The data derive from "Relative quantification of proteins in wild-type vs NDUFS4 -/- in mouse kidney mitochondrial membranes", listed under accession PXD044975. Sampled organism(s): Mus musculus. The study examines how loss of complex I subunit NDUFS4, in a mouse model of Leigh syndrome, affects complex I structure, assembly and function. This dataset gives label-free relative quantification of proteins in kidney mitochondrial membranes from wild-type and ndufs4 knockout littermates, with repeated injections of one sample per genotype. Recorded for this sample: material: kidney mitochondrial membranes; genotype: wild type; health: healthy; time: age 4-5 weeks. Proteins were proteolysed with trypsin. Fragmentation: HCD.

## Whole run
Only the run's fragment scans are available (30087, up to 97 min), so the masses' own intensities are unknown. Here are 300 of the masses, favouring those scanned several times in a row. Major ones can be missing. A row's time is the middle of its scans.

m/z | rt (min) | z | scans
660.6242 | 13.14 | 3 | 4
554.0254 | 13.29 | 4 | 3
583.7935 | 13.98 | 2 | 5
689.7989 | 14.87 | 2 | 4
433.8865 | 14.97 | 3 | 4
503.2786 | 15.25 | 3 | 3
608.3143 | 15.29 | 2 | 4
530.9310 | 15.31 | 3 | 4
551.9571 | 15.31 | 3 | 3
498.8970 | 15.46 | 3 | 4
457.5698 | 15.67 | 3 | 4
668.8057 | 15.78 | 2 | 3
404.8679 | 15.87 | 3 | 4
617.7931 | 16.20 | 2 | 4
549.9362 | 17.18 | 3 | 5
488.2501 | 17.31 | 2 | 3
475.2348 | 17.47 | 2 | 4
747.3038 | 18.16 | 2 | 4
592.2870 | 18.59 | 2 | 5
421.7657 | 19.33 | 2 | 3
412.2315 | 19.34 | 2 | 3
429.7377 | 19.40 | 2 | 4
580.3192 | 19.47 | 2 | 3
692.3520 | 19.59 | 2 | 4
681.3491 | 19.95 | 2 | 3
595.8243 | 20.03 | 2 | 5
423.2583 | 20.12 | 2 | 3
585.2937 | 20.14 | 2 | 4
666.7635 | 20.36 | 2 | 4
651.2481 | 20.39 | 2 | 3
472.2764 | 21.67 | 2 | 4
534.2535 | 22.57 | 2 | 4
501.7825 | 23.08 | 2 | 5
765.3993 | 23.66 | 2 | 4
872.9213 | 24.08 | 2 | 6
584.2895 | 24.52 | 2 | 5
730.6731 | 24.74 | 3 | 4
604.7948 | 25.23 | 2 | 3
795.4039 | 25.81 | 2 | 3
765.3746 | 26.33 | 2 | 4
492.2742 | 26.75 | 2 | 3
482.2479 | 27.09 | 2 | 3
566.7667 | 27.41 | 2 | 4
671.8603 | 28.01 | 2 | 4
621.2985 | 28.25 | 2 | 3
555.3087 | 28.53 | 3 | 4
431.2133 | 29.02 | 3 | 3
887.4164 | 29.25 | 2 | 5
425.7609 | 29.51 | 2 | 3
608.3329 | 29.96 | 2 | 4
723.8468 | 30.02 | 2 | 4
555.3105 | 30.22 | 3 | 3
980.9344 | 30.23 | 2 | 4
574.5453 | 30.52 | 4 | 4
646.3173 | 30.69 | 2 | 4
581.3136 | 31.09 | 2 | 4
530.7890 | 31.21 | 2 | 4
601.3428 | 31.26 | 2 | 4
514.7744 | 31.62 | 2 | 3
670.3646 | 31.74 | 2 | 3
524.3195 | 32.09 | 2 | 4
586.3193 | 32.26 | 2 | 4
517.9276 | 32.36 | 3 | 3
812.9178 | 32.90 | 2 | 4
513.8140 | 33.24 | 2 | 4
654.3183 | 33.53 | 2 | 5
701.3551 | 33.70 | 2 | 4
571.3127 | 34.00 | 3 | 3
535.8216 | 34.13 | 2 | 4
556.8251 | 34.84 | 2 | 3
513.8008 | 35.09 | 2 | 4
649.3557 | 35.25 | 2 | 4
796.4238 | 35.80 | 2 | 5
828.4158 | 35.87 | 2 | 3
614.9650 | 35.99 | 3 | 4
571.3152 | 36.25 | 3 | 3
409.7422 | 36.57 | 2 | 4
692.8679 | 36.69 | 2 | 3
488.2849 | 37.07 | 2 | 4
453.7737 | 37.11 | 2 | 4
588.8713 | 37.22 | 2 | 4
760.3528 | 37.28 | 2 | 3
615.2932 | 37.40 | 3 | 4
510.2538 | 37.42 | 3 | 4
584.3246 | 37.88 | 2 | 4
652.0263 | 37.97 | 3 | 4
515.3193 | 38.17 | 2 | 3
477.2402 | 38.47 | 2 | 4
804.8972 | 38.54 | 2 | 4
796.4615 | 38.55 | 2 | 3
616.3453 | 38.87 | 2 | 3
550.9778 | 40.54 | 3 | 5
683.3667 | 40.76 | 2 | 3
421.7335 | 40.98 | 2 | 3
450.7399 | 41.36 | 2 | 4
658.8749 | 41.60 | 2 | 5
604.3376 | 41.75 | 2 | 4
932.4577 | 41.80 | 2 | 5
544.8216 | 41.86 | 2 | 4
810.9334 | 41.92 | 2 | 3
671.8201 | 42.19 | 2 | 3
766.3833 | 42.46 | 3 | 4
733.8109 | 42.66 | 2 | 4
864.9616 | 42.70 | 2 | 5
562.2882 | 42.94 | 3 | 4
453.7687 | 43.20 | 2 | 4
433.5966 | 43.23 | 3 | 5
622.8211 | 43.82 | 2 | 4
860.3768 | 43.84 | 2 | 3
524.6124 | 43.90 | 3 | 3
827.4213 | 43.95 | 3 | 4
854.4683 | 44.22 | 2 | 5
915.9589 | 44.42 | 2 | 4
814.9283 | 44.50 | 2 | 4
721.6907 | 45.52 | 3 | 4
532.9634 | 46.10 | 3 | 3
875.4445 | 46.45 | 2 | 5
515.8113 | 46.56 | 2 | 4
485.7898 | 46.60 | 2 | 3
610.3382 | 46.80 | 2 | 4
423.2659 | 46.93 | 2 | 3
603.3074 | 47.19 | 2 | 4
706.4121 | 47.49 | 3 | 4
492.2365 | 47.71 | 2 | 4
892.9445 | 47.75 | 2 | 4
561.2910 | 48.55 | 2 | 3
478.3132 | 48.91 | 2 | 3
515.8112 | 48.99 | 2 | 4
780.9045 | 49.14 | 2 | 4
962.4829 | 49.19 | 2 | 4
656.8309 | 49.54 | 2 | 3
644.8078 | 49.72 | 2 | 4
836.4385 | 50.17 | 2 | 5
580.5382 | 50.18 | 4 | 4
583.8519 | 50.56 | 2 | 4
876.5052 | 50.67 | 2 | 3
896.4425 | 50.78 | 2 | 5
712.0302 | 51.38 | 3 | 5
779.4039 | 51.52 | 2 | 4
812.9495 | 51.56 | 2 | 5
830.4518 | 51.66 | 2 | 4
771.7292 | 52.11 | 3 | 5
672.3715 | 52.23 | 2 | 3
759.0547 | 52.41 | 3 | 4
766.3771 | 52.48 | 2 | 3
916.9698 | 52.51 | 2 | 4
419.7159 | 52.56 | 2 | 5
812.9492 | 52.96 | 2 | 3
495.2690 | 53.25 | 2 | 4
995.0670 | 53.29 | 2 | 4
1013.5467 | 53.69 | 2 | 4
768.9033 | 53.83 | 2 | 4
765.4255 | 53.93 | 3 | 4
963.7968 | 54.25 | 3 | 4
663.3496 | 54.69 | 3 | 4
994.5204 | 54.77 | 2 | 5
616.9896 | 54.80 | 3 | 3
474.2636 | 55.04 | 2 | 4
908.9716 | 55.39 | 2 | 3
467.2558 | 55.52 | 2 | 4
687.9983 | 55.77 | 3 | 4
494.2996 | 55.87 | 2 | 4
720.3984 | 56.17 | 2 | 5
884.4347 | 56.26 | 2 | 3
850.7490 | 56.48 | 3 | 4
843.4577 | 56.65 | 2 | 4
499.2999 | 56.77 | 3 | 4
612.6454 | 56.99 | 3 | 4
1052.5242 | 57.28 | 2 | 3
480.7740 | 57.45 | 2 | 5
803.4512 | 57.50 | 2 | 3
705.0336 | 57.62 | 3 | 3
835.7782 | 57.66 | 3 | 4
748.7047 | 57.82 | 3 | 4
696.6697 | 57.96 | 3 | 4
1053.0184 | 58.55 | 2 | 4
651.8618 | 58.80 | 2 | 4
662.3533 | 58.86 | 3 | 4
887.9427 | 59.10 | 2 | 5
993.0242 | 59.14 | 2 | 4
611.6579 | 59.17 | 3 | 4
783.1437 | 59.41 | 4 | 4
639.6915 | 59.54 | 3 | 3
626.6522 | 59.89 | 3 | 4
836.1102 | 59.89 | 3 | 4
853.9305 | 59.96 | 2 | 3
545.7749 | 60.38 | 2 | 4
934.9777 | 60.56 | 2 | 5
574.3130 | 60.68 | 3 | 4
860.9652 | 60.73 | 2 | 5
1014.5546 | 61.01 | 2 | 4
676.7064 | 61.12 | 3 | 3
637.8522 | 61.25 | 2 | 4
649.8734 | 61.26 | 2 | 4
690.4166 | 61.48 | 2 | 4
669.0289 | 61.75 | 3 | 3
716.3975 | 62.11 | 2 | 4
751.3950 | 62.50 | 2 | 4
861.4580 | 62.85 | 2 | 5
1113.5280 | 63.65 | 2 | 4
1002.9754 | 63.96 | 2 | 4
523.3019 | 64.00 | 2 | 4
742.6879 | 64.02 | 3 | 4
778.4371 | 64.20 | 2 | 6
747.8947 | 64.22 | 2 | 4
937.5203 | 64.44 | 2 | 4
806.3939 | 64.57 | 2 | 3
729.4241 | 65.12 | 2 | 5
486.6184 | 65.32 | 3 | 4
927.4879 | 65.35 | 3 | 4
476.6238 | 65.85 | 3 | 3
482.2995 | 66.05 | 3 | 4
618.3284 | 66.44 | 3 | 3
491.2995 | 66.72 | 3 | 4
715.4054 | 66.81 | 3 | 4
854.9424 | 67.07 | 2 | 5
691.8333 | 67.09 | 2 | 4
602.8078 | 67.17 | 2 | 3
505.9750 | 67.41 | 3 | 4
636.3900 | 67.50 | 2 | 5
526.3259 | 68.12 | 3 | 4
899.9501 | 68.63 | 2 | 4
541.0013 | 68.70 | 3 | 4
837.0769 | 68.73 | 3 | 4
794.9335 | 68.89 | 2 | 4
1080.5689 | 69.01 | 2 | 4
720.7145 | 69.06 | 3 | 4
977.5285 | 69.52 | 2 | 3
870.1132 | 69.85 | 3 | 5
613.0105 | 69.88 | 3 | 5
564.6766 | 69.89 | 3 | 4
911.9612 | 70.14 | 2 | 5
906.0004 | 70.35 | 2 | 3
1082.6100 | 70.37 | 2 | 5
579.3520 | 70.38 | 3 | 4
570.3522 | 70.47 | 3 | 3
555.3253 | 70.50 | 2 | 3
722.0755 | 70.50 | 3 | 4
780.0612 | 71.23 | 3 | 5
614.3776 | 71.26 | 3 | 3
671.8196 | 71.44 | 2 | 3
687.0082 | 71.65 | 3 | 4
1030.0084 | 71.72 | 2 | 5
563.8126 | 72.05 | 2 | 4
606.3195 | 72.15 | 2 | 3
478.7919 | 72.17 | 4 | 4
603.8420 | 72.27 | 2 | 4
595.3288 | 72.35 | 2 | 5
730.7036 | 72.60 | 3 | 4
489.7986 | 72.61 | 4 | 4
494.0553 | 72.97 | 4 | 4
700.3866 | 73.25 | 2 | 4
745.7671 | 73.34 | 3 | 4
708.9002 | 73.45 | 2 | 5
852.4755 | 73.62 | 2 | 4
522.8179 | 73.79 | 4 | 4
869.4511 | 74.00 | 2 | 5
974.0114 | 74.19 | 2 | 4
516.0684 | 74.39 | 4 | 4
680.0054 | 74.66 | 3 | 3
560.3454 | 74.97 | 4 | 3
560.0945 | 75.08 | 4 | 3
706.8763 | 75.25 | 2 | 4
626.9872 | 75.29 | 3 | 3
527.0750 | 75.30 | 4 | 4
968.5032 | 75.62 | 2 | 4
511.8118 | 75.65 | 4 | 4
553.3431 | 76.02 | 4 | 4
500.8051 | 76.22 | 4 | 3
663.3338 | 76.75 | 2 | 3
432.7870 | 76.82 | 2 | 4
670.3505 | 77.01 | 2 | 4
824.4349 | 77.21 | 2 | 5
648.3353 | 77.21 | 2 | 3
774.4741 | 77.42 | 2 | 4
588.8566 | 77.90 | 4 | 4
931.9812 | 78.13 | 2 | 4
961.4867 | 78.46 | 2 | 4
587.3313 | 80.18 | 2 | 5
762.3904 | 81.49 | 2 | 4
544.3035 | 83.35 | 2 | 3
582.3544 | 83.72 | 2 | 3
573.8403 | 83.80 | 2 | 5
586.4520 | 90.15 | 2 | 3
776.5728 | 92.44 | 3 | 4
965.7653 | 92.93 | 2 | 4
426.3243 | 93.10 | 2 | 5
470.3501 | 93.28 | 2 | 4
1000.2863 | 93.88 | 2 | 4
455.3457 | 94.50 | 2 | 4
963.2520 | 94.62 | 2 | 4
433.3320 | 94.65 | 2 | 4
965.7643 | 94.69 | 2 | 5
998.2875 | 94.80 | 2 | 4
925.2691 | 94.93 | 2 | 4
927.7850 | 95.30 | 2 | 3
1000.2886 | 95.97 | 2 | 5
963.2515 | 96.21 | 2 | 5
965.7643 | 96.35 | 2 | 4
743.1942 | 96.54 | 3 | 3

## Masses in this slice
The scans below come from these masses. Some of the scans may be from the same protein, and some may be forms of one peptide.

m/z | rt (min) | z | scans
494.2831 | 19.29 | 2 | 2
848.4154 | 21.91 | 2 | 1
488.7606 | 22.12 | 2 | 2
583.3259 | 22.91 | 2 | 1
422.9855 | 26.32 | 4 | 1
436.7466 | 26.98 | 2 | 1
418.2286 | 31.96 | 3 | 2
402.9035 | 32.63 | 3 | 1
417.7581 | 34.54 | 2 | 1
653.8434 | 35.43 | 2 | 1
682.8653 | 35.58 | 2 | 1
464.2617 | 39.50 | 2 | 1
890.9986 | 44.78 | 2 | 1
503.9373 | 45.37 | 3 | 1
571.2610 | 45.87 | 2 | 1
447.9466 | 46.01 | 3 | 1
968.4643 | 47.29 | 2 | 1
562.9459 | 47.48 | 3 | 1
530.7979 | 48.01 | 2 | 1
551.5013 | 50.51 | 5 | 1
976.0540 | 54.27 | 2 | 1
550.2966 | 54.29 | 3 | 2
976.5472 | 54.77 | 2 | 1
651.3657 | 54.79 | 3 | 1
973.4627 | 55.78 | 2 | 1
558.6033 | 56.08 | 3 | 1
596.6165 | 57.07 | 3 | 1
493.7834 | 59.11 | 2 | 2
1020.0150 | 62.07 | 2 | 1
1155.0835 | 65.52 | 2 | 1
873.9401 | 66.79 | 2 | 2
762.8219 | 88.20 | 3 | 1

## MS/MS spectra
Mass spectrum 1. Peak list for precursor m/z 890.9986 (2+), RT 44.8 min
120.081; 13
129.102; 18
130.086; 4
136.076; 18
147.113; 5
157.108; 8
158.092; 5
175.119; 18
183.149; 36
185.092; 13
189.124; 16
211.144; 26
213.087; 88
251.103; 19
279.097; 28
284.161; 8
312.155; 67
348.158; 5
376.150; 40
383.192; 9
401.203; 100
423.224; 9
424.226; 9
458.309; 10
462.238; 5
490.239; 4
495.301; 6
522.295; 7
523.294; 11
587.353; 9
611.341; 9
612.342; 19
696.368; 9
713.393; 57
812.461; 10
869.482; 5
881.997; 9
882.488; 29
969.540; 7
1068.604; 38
Candidate peptides:
1) RTGAIVDVPVGEELLGR - probable
Assigned peaks:
175.119  y1
458.309  y4
587.353  y5
969.540  y9
1068.604  y10
713.393  b7
812.461  b8
157.108  y1-H2O
158.092  y1-NH3
696.368  b7-NH3
881.997  precursor-H2O 2+
882.488  precursor-NH3 2+
312.155  internal DVP
383.192  internal PVGE

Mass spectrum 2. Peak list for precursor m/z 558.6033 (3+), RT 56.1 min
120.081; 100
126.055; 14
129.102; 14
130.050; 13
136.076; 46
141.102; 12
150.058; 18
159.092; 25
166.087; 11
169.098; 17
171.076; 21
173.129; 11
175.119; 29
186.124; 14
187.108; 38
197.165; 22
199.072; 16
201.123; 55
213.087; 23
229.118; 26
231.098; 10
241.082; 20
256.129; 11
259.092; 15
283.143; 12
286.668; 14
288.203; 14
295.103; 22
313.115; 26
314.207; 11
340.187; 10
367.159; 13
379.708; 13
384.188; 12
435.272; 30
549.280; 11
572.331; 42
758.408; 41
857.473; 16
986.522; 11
Candidate peptides:
1) ESNVEEEVWHFLR - secure
Assigned peaks:
175.119  y1
288.203  y2
435.272  y3
572.331  y4
286.668  y4 2+
758.408  y5
379.708  y5 2+
857.473  y6
986.522  y7
549.280  y8-H2O 2+
199.072  b2-H2O
313.115  b3-H2O
201.123  internal VE-CO
229.118  internal VE
231.098  internal EE-CO
241.082  internal EE-H2O
259.092  internal EE
120.081  F immonium
159.092  W immonium

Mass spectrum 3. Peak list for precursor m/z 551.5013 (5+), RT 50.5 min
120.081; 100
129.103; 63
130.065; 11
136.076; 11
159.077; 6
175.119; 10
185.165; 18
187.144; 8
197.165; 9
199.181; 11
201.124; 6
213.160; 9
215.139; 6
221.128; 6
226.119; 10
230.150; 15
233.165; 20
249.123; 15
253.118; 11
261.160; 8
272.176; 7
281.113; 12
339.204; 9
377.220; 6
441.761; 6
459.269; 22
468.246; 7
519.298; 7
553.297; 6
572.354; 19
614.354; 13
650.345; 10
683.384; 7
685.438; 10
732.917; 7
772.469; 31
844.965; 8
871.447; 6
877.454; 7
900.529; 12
Candidate peptides:
1) ITKFEN[+0.9840]AFLSHVISQHQSLLGNIR - favoured
2) ITKFENAFLSHVISQHQSLLGNIR isolated at M+1 - outside chance
Either deamidation, or the instrument picked a heavier isotope.
Assigned peaks (top candidate):
175.119  y1
459.269  y4
572.354  y5
685.438  y6
772.469  y7
900.529  y8
519.298  y9 2+
683.384  y12 2+
732.917  y13 2+
844.965  y15 2+
215.139  b2
441.761  y8-H2O 2+
187.144  a2
185.165  internal VI-CO
201.124  internal LS
213.160  internal VI
230.150  internal TK
233.165  internal FL-CO
261.160  internal FL
377.220  internal TKF
120.081  F immonium

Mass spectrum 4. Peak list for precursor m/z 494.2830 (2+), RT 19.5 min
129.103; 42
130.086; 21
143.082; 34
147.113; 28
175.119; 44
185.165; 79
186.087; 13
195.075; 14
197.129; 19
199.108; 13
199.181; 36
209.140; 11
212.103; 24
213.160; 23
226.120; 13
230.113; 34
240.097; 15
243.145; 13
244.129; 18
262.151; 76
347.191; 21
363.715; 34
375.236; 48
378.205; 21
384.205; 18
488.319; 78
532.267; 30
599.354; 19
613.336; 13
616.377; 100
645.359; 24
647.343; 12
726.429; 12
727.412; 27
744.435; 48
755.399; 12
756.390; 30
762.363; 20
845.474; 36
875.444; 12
Candidate peptides:
1) AATQQLLSR - secure
Assigned peaks:
175.119  y1
262.151  y2
375.236  y3
488.319  y4
616.377  y5
744.435  y6
143.082  b2
244.129  b3
613.336  b6
599.354  y5-NH3
727.412  y6-NH3
363.715  y6-H2O 2+
226.120  b3-H2O
212.103  internal TQ-H2O
230.113  internal TQ

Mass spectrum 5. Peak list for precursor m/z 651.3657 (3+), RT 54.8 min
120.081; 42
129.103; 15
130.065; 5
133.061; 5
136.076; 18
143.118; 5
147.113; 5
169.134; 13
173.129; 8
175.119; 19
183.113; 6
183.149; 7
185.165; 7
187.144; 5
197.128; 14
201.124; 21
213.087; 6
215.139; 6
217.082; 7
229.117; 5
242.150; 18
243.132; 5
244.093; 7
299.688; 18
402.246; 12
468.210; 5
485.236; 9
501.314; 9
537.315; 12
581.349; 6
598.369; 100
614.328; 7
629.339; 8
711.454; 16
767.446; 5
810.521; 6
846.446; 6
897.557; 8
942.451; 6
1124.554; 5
Candidate peptides:
1) LQN[+0.9840]QLQTDLSVIPVINR - probable
2) LQNQ[+0.9840]LQTDLSVIPVINR - outside chance
Too few site-determining ions to place the modification firmly.
Assigned peaks (top candidate):
175.119  y1
402.246  y3
501.314  y4
598.369  y5
299.688  y5 2+
711.454  y6
810.521  y7
897.557  y8
242.150  b2
485.236  b4
942.451  b8
468.210  b4-NH3
1124.554  b10-H2O
169.134  internal PV-CO
173.129  internal LS-CO
183.113  internal LS-H2O
197.128  internal PV
201.124  internal LS
217.082  internal TD
229.117  internal DL
244.093  internal QN[+0.9840]

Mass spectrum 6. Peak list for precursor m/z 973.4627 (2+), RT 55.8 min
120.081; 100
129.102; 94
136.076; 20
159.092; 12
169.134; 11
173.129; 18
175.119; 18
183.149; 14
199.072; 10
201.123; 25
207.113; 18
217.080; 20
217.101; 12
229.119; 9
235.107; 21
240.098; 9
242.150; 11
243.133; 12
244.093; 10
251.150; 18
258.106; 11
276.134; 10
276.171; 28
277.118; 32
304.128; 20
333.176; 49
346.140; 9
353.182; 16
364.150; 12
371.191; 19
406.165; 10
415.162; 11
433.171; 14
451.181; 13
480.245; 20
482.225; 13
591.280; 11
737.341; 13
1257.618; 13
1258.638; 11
Candidate peptides:
1) FSSEFELQQLEQFKAD - probable
Assigned peaks:
333.176  y3
480.245  y4
737.341  y6
235.107  b2
451.181  b4
591.280  y5-NH3
217.101  b2-H2O
304.128  b3-H2O
433.171  b4-H2O
207.113  a2
346.140  internal SEF-H2O
353.182  internal ELQ-H2O
364.150  internal SEF
371.191  internal ELQ
120.081  F immonium

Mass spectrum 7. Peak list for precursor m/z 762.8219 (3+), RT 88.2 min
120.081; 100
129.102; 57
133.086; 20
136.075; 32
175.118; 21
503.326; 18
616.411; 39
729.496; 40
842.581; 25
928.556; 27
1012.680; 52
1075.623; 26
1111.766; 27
Candidate peptides:
1) KGGLIFAGLAFVVGLLIILSKR isolated at M+1 - probable
Assigned peaks:
175.118  y1
503.326  y4
616.411  y5
729.496  y6
842.581  y7
1012.680  y9
1111.766  y10
928.556  b10
1075.623  b11
120.081  F immonium

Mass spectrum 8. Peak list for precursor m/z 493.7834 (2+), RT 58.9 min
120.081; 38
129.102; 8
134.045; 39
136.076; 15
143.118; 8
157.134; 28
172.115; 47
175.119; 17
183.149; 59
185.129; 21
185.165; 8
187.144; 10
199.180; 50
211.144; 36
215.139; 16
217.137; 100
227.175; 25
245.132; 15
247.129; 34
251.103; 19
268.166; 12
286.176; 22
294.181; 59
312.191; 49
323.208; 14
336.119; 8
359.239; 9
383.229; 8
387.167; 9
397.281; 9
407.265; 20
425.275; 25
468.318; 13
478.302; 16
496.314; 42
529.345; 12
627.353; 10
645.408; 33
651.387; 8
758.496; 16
Candidate peptides:
1) MIPITLALD - uncertain
Assigned peaks:
134.045  y1
247.129  y2
245.132  b2
651.387  b6-H2O
217.137  a2

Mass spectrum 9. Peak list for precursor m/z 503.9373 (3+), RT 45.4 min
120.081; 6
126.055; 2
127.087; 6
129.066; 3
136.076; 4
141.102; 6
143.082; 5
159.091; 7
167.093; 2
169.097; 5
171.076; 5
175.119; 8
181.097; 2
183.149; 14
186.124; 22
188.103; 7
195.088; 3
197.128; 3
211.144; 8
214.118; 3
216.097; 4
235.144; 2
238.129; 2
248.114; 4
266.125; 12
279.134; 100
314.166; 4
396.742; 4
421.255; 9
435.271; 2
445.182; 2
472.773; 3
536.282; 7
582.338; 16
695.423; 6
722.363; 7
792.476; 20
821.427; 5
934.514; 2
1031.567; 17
Candidate peptides:
1) NVAGHPLVWDFVR - secure
Assigned peaks:
175.119  y1
421.255  y3
536.282  y4
722.363  y5
821.427  y6
934.514  y7
1031.567  y8
214.118  b2
186.124  a2
266.125  internal AGH
120.081  F immonium
159.091  W immonium

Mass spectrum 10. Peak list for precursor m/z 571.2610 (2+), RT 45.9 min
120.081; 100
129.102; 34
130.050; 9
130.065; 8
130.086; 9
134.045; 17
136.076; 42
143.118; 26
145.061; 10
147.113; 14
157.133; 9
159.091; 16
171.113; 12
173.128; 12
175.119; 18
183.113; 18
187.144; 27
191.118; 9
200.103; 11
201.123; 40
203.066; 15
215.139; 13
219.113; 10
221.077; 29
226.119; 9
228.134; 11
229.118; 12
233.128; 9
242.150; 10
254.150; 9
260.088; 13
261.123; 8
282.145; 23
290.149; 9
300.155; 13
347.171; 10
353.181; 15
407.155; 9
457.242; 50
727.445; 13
Candidate peptides:
1) EVAAFAQFGSD - favoured
Assigned peaks:
134.045  y1
221.077  y2
229.118  b2
300.155  b3
203.066  y2-H2O
260.088  y3-H2O
407.155  y4-H2O
282.145  b3-H2O
353.181  b4-H2O
201.123  a2
242.150  internal VAA
290.149  internal AAF
347.171  internal FAQ
120.081  F immonium

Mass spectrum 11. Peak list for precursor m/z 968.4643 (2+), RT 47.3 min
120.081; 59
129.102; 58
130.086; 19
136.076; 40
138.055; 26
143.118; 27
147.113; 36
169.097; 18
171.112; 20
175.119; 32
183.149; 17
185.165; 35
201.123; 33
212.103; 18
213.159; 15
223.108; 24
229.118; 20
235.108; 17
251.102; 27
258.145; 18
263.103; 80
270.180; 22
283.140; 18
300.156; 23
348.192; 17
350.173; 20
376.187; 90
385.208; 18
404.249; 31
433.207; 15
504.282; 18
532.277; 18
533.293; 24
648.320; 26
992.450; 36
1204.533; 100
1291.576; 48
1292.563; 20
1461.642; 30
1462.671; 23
Candidate peptides:
1) FDIVGLSPDSQEDESGIK - secure
Assigned peaks:
147.113  y1
404.249  y4
533.293  y5
648.320  y6
992.450  y9
1204.533  y11
1291.576  y12
263.103  b2
376.187  b3
532.277  b5
129.102  y1-H2O
130.086  y1-NH3
235.108  a2
348.192  a3
504.282  a5
143.118  internal GL-CO
171.112  internal GL
185.165  internal IV-CO
201.123  internal LS
213.159  internal IV
229.118  internal DI
258.145  internal GLS
270.180  internal IVG
385.208  internal DIVG
120.081  F immonium

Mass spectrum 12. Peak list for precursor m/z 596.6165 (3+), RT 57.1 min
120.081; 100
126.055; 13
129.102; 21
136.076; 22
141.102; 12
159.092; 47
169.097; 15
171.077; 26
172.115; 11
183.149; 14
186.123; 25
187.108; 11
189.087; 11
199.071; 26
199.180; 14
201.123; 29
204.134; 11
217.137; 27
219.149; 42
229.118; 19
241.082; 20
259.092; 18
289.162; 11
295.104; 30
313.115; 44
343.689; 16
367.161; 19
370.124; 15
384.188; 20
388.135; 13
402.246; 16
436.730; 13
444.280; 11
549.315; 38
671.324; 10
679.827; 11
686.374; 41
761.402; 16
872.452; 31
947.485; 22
Compared with scan 2, this peptide measures about 114.04 Da heavier. Shifted by that mass, divided by the ion's charge: scan 2's y1 to 289.162 (y2 here), y2 to 402.246 (y3 here), y3 to 549.315 (y4 here), y4 to 686.374 (y5 here), y4 2+ to 343.689 (y5 2+ here).
Candidate peptides:
1) ESNVEEEVWHFLRN - probable
Assigned peaks:
289.162  y2
402.246  y3
549.315  y4
686.374  y5
343.689  y5 2+
872.452  y6
436.730  y6 2+
679.827  y10 2+
199.071  b2-H2O
313.115  b3-H2O
189.087  a2
201.123  internal VE-CO
229.118  internal VE
241.082  internal EE-H2O
259.092  internal EE
370.124  internal EEE-H2O
388.135  internal EEE
120.081  F immonium
159.092  W immonium

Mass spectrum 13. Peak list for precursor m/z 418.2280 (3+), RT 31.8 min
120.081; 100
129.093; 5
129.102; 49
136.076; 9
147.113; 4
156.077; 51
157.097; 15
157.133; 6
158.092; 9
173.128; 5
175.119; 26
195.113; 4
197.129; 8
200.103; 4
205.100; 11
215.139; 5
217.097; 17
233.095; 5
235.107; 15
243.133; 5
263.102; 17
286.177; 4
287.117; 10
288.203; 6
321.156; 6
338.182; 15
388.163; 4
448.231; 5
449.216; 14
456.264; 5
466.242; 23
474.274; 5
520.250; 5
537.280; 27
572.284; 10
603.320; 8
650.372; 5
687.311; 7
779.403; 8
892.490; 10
Candidate peptides:
1) TMKLELAQYR - secure
Assigned peaks:
175.119  y1
338.182  y2
466.242  y3
537.280  y4
779.403  y6
892.490  y7
233.095  b2
474.274  b4
603.320  b5
158.092  y1-NH3
321.156  y2-NH3
448.231  y3-H2O
449.216  y3-NH3
520.250  y4-NH3
456.264  b4-H2O
205.100  a2
136.076  Y immonium

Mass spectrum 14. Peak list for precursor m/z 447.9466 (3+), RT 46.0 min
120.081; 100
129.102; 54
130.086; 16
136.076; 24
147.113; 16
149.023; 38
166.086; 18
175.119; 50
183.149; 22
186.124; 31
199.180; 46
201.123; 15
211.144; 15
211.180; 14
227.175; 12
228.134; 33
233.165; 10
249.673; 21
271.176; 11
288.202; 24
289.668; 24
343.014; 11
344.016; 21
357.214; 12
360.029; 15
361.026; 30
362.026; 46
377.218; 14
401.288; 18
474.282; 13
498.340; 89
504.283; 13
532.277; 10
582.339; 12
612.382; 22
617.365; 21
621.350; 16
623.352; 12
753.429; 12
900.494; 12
Candidate peptides:
1) IKDIFINPLIR - secure
Assigned peaks:
175.119  y1
288.202  y2
401.288  y3
498.340  y4
249.673  y4 2+
612.382  y5
357.214  b3
617.365  b5
271.176  y2-NH3
504.283  internal KDIF
120.081  F immonium

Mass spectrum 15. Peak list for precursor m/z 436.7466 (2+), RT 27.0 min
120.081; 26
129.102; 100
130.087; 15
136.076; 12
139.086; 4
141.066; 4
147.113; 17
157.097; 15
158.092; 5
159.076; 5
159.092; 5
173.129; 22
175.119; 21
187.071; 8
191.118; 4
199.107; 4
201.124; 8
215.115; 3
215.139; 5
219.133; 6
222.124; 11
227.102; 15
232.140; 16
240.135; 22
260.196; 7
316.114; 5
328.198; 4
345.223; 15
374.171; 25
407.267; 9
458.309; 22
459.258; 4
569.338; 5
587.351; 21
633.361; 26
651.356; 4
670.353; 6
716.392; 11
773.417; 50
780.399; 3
Relative to scan 1, this peptide measures about 908.50 Da lighter. Recurring here: scan 1's y1, y4 and y5.
Candidate peptides:
1) VGEELLGR - secure
Assigned peaks:
175.119  y1
232.140  y2
345.223  y3
458.309  y4
587.351  y5
716.392  y6
773.417  y7
157.097  b2
158.092  y1-NH3
215.115  y2-NH3
328.198  y3-NH3
569.338  y5-H2O
139.086  b2-H2O
129.102  a2
159.076  internal GE-CO
187.071  internal GE
316.114  internal GEE

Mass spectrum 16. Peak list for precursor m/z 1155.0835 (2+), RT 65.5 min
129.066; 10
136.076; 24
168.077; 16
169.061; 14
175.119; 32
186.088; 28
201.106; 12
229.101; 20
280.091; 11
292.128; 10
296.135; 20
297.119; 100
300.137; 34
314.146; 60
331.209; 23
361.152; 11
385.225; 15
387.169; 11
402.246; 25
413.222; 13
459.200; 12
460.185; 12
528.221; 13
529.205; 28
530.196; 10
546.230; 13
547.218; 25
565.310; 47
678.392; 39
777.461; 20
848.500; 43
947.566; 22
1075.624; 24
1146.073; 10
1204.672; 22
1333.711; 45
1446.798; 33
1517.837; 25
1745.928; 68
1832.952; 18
Candidate peptides:
1) QGQYSPMAIEEQVAVIYAGVR - secure
Assigned peaks:
175.119  y1
331.209  y3
402.246  y4
565.310  y5
678.392  y6
777.461  y7
848.500  y8
947.566  y9
1075.624  y10
1204.672  y11
1333.711  y12
1446.798  y13
1517.837  y14
1745.928  y16
1832.952  y17
186.088  b2
314.146  b3
168.077  b2-H2O
169.061  b2-NH3
296.135  b3-H2O
297.119  b3-NH3
459.200  b4-H2O
460.185  b4-NH3
546.230  b5-H2O
547.218  b5-NH3
1146.073  precursor-H2O 2+
129.066  internal AG
201.106  internal PM-CO
229.101  internal PM
292.128  internal QY
300.137  internal PMA
387.169  internal SPMA
413.222  internal PMAI
136.076  Y immonium

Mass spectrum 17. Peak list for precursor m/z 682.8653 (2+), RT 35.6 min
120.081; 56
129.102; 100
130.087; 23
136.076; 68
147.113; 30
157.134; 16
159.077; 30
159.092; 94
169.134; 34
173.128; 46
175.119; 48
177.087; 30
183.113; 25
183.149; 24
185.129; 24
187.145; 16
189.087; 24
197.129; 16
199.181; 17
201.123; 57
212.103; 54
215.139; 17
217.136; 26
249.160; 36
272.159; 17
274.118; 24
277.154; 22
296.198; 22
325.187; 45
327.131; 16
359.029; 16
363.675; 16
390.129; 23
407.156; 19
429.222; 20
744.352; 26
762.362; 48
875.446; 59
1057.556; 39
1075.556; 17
Candidate peptides:
1) KQDTTSTIISIAS - probable
Assigned peaks:
177.087  y2
762.362  b7
875.446  b8
1075.556  b10
159.077  y2-H2O
272.159  y3-H2O
744.352  b7-H2O
429.222  b8-H2O 2+
1057.556  b10-H2O

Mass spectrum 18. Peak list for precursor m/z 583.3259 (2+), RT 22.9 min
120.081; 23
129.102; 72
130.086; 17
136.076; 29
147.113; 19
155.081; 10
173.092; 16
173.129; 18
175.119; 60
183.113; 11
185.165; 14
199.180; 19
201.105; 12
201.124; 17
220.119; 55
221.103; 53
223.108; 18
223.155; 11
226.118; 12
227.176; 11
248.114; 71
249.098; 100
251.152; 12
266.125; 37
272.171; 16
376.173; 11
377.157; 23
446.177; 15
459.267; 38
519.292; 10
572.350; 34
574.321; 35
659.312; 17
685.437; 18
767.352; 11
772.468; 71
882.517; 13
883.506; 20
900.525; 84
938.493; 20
Candidate peptides:
1) QHQSLLGNIR - secure
Assigned peaks:
175.119  y1
459.267  y4
572.350  y5
685.437  y6
772.468  y7
900.525  y8
519.292  y9 2+
266.125  b2
882.517  y8-H2O
883.506  y8-NH3
248.114  b2-H2O
249.098  b2-NH3
376.173  b3-H2O
377.157  b3-NH3
574.321  precursor-H2O 2+
173.129  internal SL-CO
183.113  internal SL-H2O
199.180  internal LL-CO
201.124  internal SL
227.176  internal LL

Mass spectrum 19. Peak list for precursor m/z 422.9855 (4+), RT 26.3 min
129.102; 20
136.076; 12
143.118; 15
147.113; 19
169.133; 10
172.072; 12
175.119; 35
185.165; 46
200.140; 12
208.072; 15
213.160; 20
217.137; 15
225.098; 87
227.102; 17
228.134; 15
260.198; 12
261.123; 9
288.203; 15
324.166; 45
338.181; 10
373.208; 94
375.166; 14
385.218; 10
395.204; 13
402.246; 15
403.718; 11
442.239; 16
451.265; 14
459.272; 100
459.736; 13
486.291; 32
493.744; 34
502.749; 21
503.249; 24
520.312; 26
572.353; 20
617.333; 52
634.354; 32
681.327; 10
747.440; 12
Relative to scan 18, the neutral mass is about 523.28 Da heavier. Recurring here: scan 18's y1, y4 and y5.
Candidate peptides:
1) SHVISQHQSLLGNIR - secure
Assigned peaks:
175.119  y1
288.203  y2
402.246  y3
459.272  y4
572.353  y5
225.098  b2
324.166  b3
395.204  b7 2+
502.749  b9 2+
385.218  y3-NH3
442.239  y4-NH3
493.744  b9-H2O 2+
172.072  internal GN
185.165  internal VI-CO
200.140  internal NI-CO
213.160  internal VI
228.134  internal NI
503.249  b9 2+ M+1

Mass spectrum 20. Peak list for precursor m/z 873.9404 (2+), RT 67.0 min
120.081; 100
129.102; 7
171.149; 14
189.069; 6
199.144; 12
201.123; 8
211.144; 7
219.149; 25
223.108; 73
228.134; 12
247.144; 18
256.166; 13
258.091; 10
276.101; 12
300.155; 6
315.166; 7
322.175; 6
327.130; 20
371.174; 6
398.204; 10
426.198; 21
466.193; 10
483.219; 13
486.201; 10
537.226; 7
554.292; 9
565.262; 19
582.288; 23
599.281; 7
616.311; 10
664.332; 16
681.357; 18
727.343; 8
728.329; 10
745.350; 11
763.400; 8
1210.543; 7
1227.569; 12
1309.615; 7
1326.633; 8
Candidate peptides:
1) GMSLNLEPDNVGVVVFG - secure
Assigned peaks:
223.108  y2
322.175  y3
189.069  b2
276.101  b3
616.311  b6
745.350  b7
1227.569  b12
1326.633  b13
258.091  b3-H2O
371.174  b4-H2O
486.201  b5-NH3
599.281  b6-NH3
727.343  b7-H2O
728.329  b7-NH3
1210.543  b12-NH3
1309.615  b13-NH3
171.149  internal VV-CO
199.144  internal VV
201.123  internal SL
219.149  internal VF-CO
228.134  internal LN
247.144  internal VF
256.166  internal VGV
315.166  internal SLN
327.130  internal PDN
426.198  internal PDNV
483.219  internal PDNVG
582.288  internal PDNVGV
120.081  F immonium

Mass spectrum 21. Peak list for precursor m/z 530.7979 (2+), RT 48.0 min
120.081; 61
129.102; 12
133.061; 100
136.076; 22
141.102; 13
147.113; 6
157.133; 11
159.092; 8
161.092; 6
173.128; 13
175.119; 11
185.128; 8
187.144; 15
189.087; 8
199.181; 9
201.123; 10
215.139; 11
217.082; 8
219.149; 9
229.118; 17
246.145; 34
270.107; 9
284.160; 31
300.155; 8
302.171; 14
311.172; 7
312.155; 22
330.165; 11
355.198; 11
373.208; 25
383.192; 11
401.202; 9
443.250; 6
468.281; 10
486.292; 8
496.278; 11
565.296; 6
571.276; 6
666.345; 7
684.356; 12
Candidate peptides:
1) TSIAIDTIIN - secure
Assigned peaks:
133.061  y1
246.145  y2
189.087  b2
302.171  b3
373.208  b4
486.292  b5
229.118  y2-NH3
443.250  y4-NH3
284.160  b3-H2O
355.198  b4-H2O
468.281  b5-H2O
684.356  b7-H2O
161.092  a2
157.133  internal IA-CO
173.128  internal SI-CO
185.128  internal IA
187.144  internal TI-CO
201.123  internal SI
215.139  internal TI
217.082  internal DT
300.155  internal AID
312.155  internal IDT-H2O
330.165  internal IDT
401.202  internal AIDT

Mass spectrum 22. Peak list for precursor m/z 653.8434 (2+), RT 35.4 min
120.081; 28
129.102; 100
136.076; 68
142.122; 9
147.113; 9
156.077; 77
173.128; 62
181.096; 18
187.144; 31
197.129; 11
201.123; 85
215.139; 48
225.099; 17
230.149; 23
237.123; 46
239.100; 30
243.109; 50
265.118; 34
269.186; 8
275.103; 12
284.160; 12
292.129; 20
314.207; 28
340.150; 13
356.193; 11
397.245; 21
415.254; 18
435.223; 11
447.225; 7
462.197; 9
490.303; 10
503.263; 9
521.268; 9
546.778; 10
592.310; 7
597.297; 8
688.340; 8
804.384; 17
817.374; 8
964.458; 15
Candidate peptides:
1) ITKFENAFLSH - secure
Assigned peaks:
156.077  y1
243.109  y2
356.193  y3
503.263  y4
688.340  y6
964.458  y8
546.778  y9 2+
597.297  y10 2+
215.139  b2
490.303  b4
225.099  y2-H2O
197.129  b2-H2O
187.144  a2
462.197  internal FENA
120.081  F immonium

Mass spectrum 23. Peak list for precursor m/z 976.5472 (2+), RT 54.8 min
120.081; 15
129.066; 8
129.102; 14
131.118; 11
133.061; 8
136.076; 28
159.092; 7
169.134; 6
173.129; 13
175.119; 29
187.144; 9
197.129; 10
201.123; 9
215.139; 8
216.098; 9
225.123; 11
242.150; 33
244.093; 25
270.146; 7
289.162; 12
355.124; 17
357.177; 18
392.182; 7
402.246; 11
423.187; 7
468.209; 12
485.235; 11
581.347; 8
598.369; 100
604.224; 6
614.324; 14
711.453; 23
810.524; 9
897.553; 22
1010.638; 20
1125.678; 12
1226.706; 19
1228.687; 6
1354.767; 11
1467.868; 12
The same neutral mass as scan 5, in a different charge state and at about the same time. The peaks in common include that scan's b2, b4, y1, y3, y5, y6, y7 and y8.
Candidate peptides:
1) LQN[+0.9840]QLQTDLSVIPVINR - secure
Assigned peaks:
175.119  y1
289.162  y2
402.246  y3
598.369  y5
711.453  y6
810.524  y7
897.553  y8
1010.638  y9
1226.706  y11
1354.767  y12
1467.868  y13
242.150  b2
357.177  b3
485.235  b4
581.347  y5-NH3
225.123  b2-NH3
468.209  b4-NH3
169.134  internal PV-CO
173.129  internal LS-CO
197.129  internal PV
201.123  internal LS
216.098  internal QN[+0.9840]-CO
244.093  internal QN[+0.9840]

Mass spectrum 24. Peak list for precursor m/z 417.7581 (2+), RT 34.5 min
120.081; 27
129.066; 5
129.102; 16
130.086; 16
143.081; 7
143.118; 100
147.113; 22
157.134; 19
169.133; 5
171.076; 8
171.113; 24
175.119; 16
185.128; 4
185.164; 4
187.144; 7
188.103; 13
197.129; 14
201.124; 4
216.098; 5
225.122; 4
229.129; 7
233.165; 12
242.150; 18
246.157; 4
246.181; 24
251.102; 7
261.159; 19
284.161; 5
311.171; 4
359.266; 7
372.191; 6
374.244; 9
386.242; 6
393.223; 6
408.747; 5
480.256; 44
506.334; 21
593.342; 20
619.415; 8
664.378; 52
Candidate peptides:
1) NTLFLVK - secure
Assigned peaks:
147.113  y1
246.181  y2
359.266  y3
506.334  y4
619.415  y5
216.098  b2
129.102  y1-H2O
130.086  y1-NH3
311.171  b3-H2O
188.103  a2
374.244  internal LFL
120.081  F immonium

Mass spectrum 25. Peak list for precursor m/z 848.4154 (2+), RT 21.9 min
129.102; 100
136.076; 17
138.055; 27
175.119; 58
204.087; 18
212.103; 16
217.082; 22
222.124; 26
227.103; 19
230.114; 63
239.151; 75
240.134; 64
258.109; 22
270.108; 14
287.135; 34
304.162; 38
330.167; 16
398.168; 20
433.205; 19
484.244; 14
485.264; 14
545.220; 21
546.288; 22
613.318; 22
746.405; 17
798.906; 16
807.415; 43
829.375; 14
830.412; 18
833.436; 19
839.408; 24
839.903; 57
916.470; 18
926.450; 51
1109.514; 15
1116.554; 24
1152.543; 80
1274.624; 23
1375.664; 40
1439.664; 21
Candidate peptides:
1) QKTGTAEM[+15.9949]SSILEER - secure
Assigned peaks:
175.119  y1
304.162  y2
433.205  y3
546.288  y4
746.405  y6
833.436  y7
1109.514  y9
1439.664  y13
287.135  y2-NH3
916.470  y8-CH4SO
1116.554  y10-CH4SO
1274.624  y12-CH4SO
1375.664  y13-CH4SO
239.151  b2-H2O
240.134  b2-NH3
839.408  precursor-H2O 2+
839.903  precursor-NH3 2+
212.103  internal GTA-H2O
230.114  internal GTA
485.264  internal ILEE

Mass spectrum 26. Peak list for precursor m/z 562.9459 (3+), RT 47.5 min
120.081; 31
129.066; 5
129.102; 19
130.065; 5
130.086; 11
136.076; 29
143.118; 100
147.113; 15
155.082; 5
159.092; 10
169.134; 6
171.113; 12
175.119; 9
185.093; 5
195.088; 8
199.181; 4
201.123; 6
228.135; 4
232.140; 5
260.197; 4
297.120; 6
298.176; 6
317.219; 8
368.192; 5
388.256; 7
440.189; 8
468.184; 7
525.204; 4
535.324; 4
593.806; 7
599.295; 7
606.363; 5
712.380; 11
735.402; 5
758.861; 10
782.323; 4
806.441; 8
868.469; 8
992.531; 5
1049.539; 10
Candidate peptides:
1) GLGDTGHGWAEAFAGIK - secure
Assigned peaks:
147.113  y1
260.197  y2
317.219  y3
388.256  y4
535.324  y5
606.363  y6
735.402  y7
806.441  y8
992.531  y9
1049.539  y10
593.806  y11 2+
758.861  y15 2+
171.113  b2
228.135  b3
129.102  y1-H2O
130.086  y1-NH3
143.118  a2
129.066  internal AG
195.088  internal GH
120.081  F immonium
159.092  W immonium

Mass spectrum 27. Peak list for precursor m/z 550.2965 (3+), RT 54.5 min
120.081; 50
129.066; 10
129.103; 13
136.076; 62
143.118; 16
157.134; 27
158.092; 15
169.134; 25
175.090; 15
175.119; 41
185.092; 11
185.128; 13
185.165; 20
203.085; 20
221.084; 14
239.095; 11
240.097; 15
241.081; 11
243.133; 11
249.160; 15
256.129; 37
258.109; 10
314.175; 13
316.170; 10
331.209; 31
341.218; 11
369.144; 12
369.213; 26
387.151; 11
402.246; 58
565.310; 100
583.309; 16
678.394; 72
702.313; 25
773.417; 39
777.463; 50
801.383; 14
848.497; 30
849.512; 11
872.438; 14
Compared with scan 16, this peptide measures about 660.28 Da lighter. The peaks in common include scan 16's y1, y3, y4, y5, y6, y7 and y8.
Candidate peptides:
1) MAIEEQVAVIYAGVR - secure
Assigned peaks:
175.119  y1
331.209  y3
402.246  y4
565.310  y5
678.394  y6
777.463  y7
848.497  y8
203.085  b2
316.170  b3
702.313  b6
801.383  b7
158.092  y1-NH3
175.090  a2
129.066  internal AG
157.134  internal AI-CO
185.128  internal AI
240.097  internal EQ-H2O
243.133  internal IE
258.109  internal EQ
369.144  internal EEQ-H2O
387.151  internal EEQ
136.076  Y immonium

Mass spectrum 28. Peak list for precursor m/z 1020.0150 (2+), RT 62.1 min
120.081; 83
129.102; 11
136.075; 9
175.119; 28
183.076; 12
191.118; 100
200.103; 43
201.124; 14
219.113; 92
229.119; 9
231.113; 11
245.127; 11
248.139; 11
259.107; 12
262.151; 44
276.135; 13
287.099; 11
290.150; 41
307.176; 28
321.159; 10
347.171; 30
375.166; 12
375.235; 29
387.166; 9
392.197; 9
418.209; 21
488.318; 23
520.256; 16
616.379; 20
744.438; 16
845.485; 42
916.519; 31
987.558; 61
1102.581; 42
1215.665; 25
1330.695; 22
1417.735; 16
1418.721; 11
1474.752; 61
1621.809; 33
Against scan 4, this peptide measures about 1051.46 Da heavier. The peaks in common include that scan's y1, y2, y3, y4, y5 and y6.
Candidate peptides:
1) AFAQFGSDLDAATQQLLSR - secure
Assigned peaks:
175.119  y1
262.151  y2
375.235  y3
488.318  y4
616.379  y5
744.438  y6
845.485  y7
916.519  y8
987.558  y9
1102.581  y10
1215.665  y11
1330.695  y12
1417.735  y13
1474.752  y14
1621.809  y15
219.113  b2
290.150  b3
418.209  b4
245.127  y2-NH3
191.118  a2
200.103  internal AQ
201.124  internal LS
229.119  internal DL
248.139  internal QF-CO
276.135  internal QF
347.171  internal FAQ
120.081  F immonium

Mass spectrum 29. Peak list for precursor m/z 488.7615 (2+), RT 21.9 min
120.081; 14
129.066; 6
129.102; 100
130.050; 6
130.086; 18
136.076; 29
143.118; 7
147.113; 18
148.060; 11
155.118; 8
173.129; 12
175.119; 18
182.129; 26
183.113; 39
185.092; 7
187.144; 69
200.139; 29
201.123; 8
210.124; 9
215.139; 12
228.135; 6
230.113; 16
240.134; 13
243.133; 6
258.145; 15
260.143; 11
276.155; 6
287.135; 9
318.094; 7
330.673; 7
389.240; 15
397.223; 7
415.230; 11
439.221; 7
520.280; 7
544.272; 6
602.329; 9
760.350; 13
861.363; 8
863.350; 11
Candidate peptides:
1) QVAGTMKLE - secure
Assigned peaks:
148.060  y1
389.240  y3
520.280  y4
228.135  b2
415.230  b8 2+
130.050  y1-H2O
243.133  y2-H2O
330.673  y6-H2O 2+
210.124  b2-H2O
200.139  a2

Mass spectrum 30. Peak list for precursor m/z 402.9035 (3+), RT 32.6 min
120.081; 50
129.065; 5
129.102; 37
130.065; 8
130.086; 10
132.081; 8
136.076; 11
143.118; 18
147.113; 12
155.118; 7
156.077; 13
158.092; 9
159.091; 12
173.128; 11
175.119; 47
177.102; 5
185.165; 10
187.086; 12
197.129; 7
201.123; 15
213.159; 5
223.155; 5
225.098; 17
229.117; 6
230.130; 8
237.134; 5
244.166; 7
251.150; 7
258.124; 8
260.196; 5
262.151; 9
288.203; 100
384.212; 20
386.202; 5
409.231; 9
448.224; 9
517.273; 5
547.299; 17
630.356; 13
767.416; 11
Candidate peptides:
1) AGVLVHIDNLR - secure
Assigned peaks:
175.119  y1
288.203  y2
517.273  y4
630.356  y5
767.416  y6
384.212  y6 2+
129.065  b2
158.092  y1-NH3

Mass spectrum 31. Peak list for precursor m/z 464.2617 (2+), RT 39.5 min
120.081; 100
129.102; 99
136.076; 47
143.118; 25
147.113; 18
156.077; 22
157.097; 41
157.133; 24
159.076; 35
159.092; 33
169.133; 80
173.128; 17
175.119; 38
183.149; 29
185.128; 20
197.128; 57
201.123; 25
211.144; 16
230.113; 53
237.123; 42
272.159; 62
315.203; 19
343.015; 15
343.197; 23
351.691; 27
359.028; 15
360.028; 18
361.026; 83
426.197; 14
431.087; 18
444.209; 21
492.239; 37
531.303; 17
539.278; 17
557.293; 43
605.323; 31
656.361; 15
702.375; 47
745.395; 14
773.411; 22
Candidate peptides:
1) TGAIVDVPVG - secure
Assigned peaks:
272.159  y3
159.076  b2
230.113  b3
343.197  b4
557.293  b6
656.361  b7
157.097  y2-H2O
539.278  b6-H2O
315.203  a4

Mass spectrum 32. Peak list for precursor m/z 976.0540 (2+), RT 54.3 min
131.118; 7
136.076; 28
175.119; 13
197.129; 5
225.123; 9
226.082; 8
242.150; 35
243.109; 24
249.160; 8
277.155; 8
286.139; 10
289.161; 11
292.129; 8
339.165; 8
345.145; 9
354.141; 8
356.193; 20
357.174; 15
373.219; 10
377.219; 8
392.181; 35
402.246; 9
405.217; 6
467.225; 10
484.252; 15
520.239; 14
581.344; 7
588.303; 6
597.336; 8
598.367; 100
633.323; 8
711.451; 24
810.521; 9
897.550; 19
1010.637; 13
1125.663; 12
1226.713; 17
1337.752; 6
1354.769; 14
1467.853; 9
Relative to scan 5, this peptide measures about 0.98 Da lighter. Recurring here: scan 5's b2, y1, y3, y5, y6, y7 and y8. Shifted by that mass: scan 5's b4 to 484.252.
Candidate peptides:
1) LQNQLQTDLSVIPVINR - secure
Assigned peaks:
175.119  y1
289.161  y2
402.246  y3
598.367  y5
711.451  y6
810.521  y7
897.550  y8
1010.637  y9
1125.663  y10
1226.713  y11
1354.769  y12
1467.853  y13
242.150  b2
356.193  b3
484.252  b4
597.336  b5
581.344  y5-NH3
1337.752  y12-NH3
225.123  b2-NH3
339.165  b3-NH3
467.225  b4-NH3
197.129  internal PV
243.109  internal QN

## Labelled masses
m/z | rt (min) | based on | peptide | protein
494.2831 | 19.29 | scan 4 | AATQQLLSR | Atp5f1a
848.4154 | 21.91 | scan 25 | QKTGTAEM[+15.9949]SSILEER | Atp5f1a
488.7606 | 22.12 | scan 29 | QVAGTMKLE | Atp5f1a
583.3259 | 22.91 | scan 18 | QHQSLLGNIR | Atp5f1a
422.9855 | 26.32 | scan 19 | SHVISQHQSLLGNIR | Atp5f1a
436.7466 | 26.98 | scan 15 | VGEELLGR | Atp5f1a
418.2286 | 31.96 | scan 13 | TMKLELAQYR | Atp5f1a
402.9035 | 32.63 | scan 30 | AGVLVHIDNLR | H6pd
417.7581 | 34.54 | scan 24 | NTLFLVK | Anpep
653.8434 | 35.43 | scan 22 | ITKFENAFLSH | Atp5f1a
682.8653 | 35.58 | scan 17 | KQDTTSTIISIAS | Anpep
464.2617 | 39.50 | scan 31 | TGAIVDVPVG | Atp5f1a
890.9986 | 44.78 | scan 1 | RTGAIVDVPVGEELLGR | Atp5f1a
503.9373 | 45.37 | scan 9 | NVAGHPLVWDFVR | Anpep
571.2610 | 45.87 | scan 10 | EVAAFAQFGSD (uncertain) | Atp5f1a, if the peptide is right
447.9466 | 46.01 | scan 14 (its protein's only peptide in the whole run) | IKDIFINPLIR | Slc22a22 (rests on one peptide)
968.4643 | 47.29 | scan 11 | FDIVGLSPDSQEDESGIK | Lypla1
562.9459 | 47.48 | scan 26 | GLGDTGHGWAEAFAGIK | Lypla1
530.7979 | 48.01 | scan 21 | TSIAIDTIIN | Atp5f1a
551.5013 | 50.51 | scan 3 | ITKFEN[+0.9840]AFLSHVISQHQSLLGNIR (uncertain) | Atp5f1a, if the peptide is right
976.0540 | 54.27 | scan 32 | LQNQLQTDLSVIPVINR | Anpep
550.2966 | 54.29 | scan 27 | MAIEEQVAVIYAGVR | Atp5f1a
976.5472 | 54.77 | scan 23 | LQN[+0.9840]QLQTDLSVIPVINR | Anpep
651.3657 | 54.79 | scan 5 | LQN[+0.9840]QLQTDLSVIPVINR (site uncertain) | Anpep
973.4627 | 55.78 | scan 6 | FSSEFELQQLEQFKAD | Anpep
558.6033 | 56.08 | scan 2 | ESNVEEEVWHFLR | Ppa2
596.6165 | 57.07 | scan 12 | ESNVEEEVWHFLRN | Ppa2
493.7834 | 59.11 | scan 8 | MIPITLALD (only a guess) | Anpep, if the peptide is right
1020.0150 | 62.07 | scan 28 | AFAQFGSDLDAATQQLLSR | Atp5f1a
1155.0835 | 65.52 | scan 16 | QGQYSPMAIEEQVAVIYAGVR | Atp5f1a
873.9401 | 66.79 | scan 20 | GMSLNLEPDNVGVVVFG | Atp5f1a
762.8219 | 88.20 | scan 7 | KGGLIFAGLAFVVGLLIILSKR isolated at M+1 | Fxyd2

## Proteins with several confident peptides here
- Scans 1, 4, 13, 15, 16, 18, 19, 20, 21, 22, 25, 27, 28, 29 and 31: 15 peptides of ATP synthase F(1) complex subunit alpha, mitochondrial (Atp5f1a, Q03265). These scans cover residues 44-58, 104-120, 133-149, 219-228, 428-441, 445-463, 473-493 and 504-527 of its 553 residues. Scans 3 and 10 may belong here too.
- Scans 2 and 12: 2 peptides of Inorganic pyrophosphatase 2, mitochondrial (Ppa2, Q91VM9). These scans cover residues 317-330 of its 330 residues.
- Scans 5, 6, 9, 17, 23, 24 and 32: 5 peptides of Aminopeptidase N (Anpep, P97449). These scans cover residues 641-657, 681-687, 855-880 and 908-923 of its 966 residues. Scan 8 may belong here too.
- Scans 11 and 26: 2 peptides of Acyl-protein thioesterase 1 (Lypla1, P97823). These scans cover residues 29-45 and 73-90 of its 230 residues.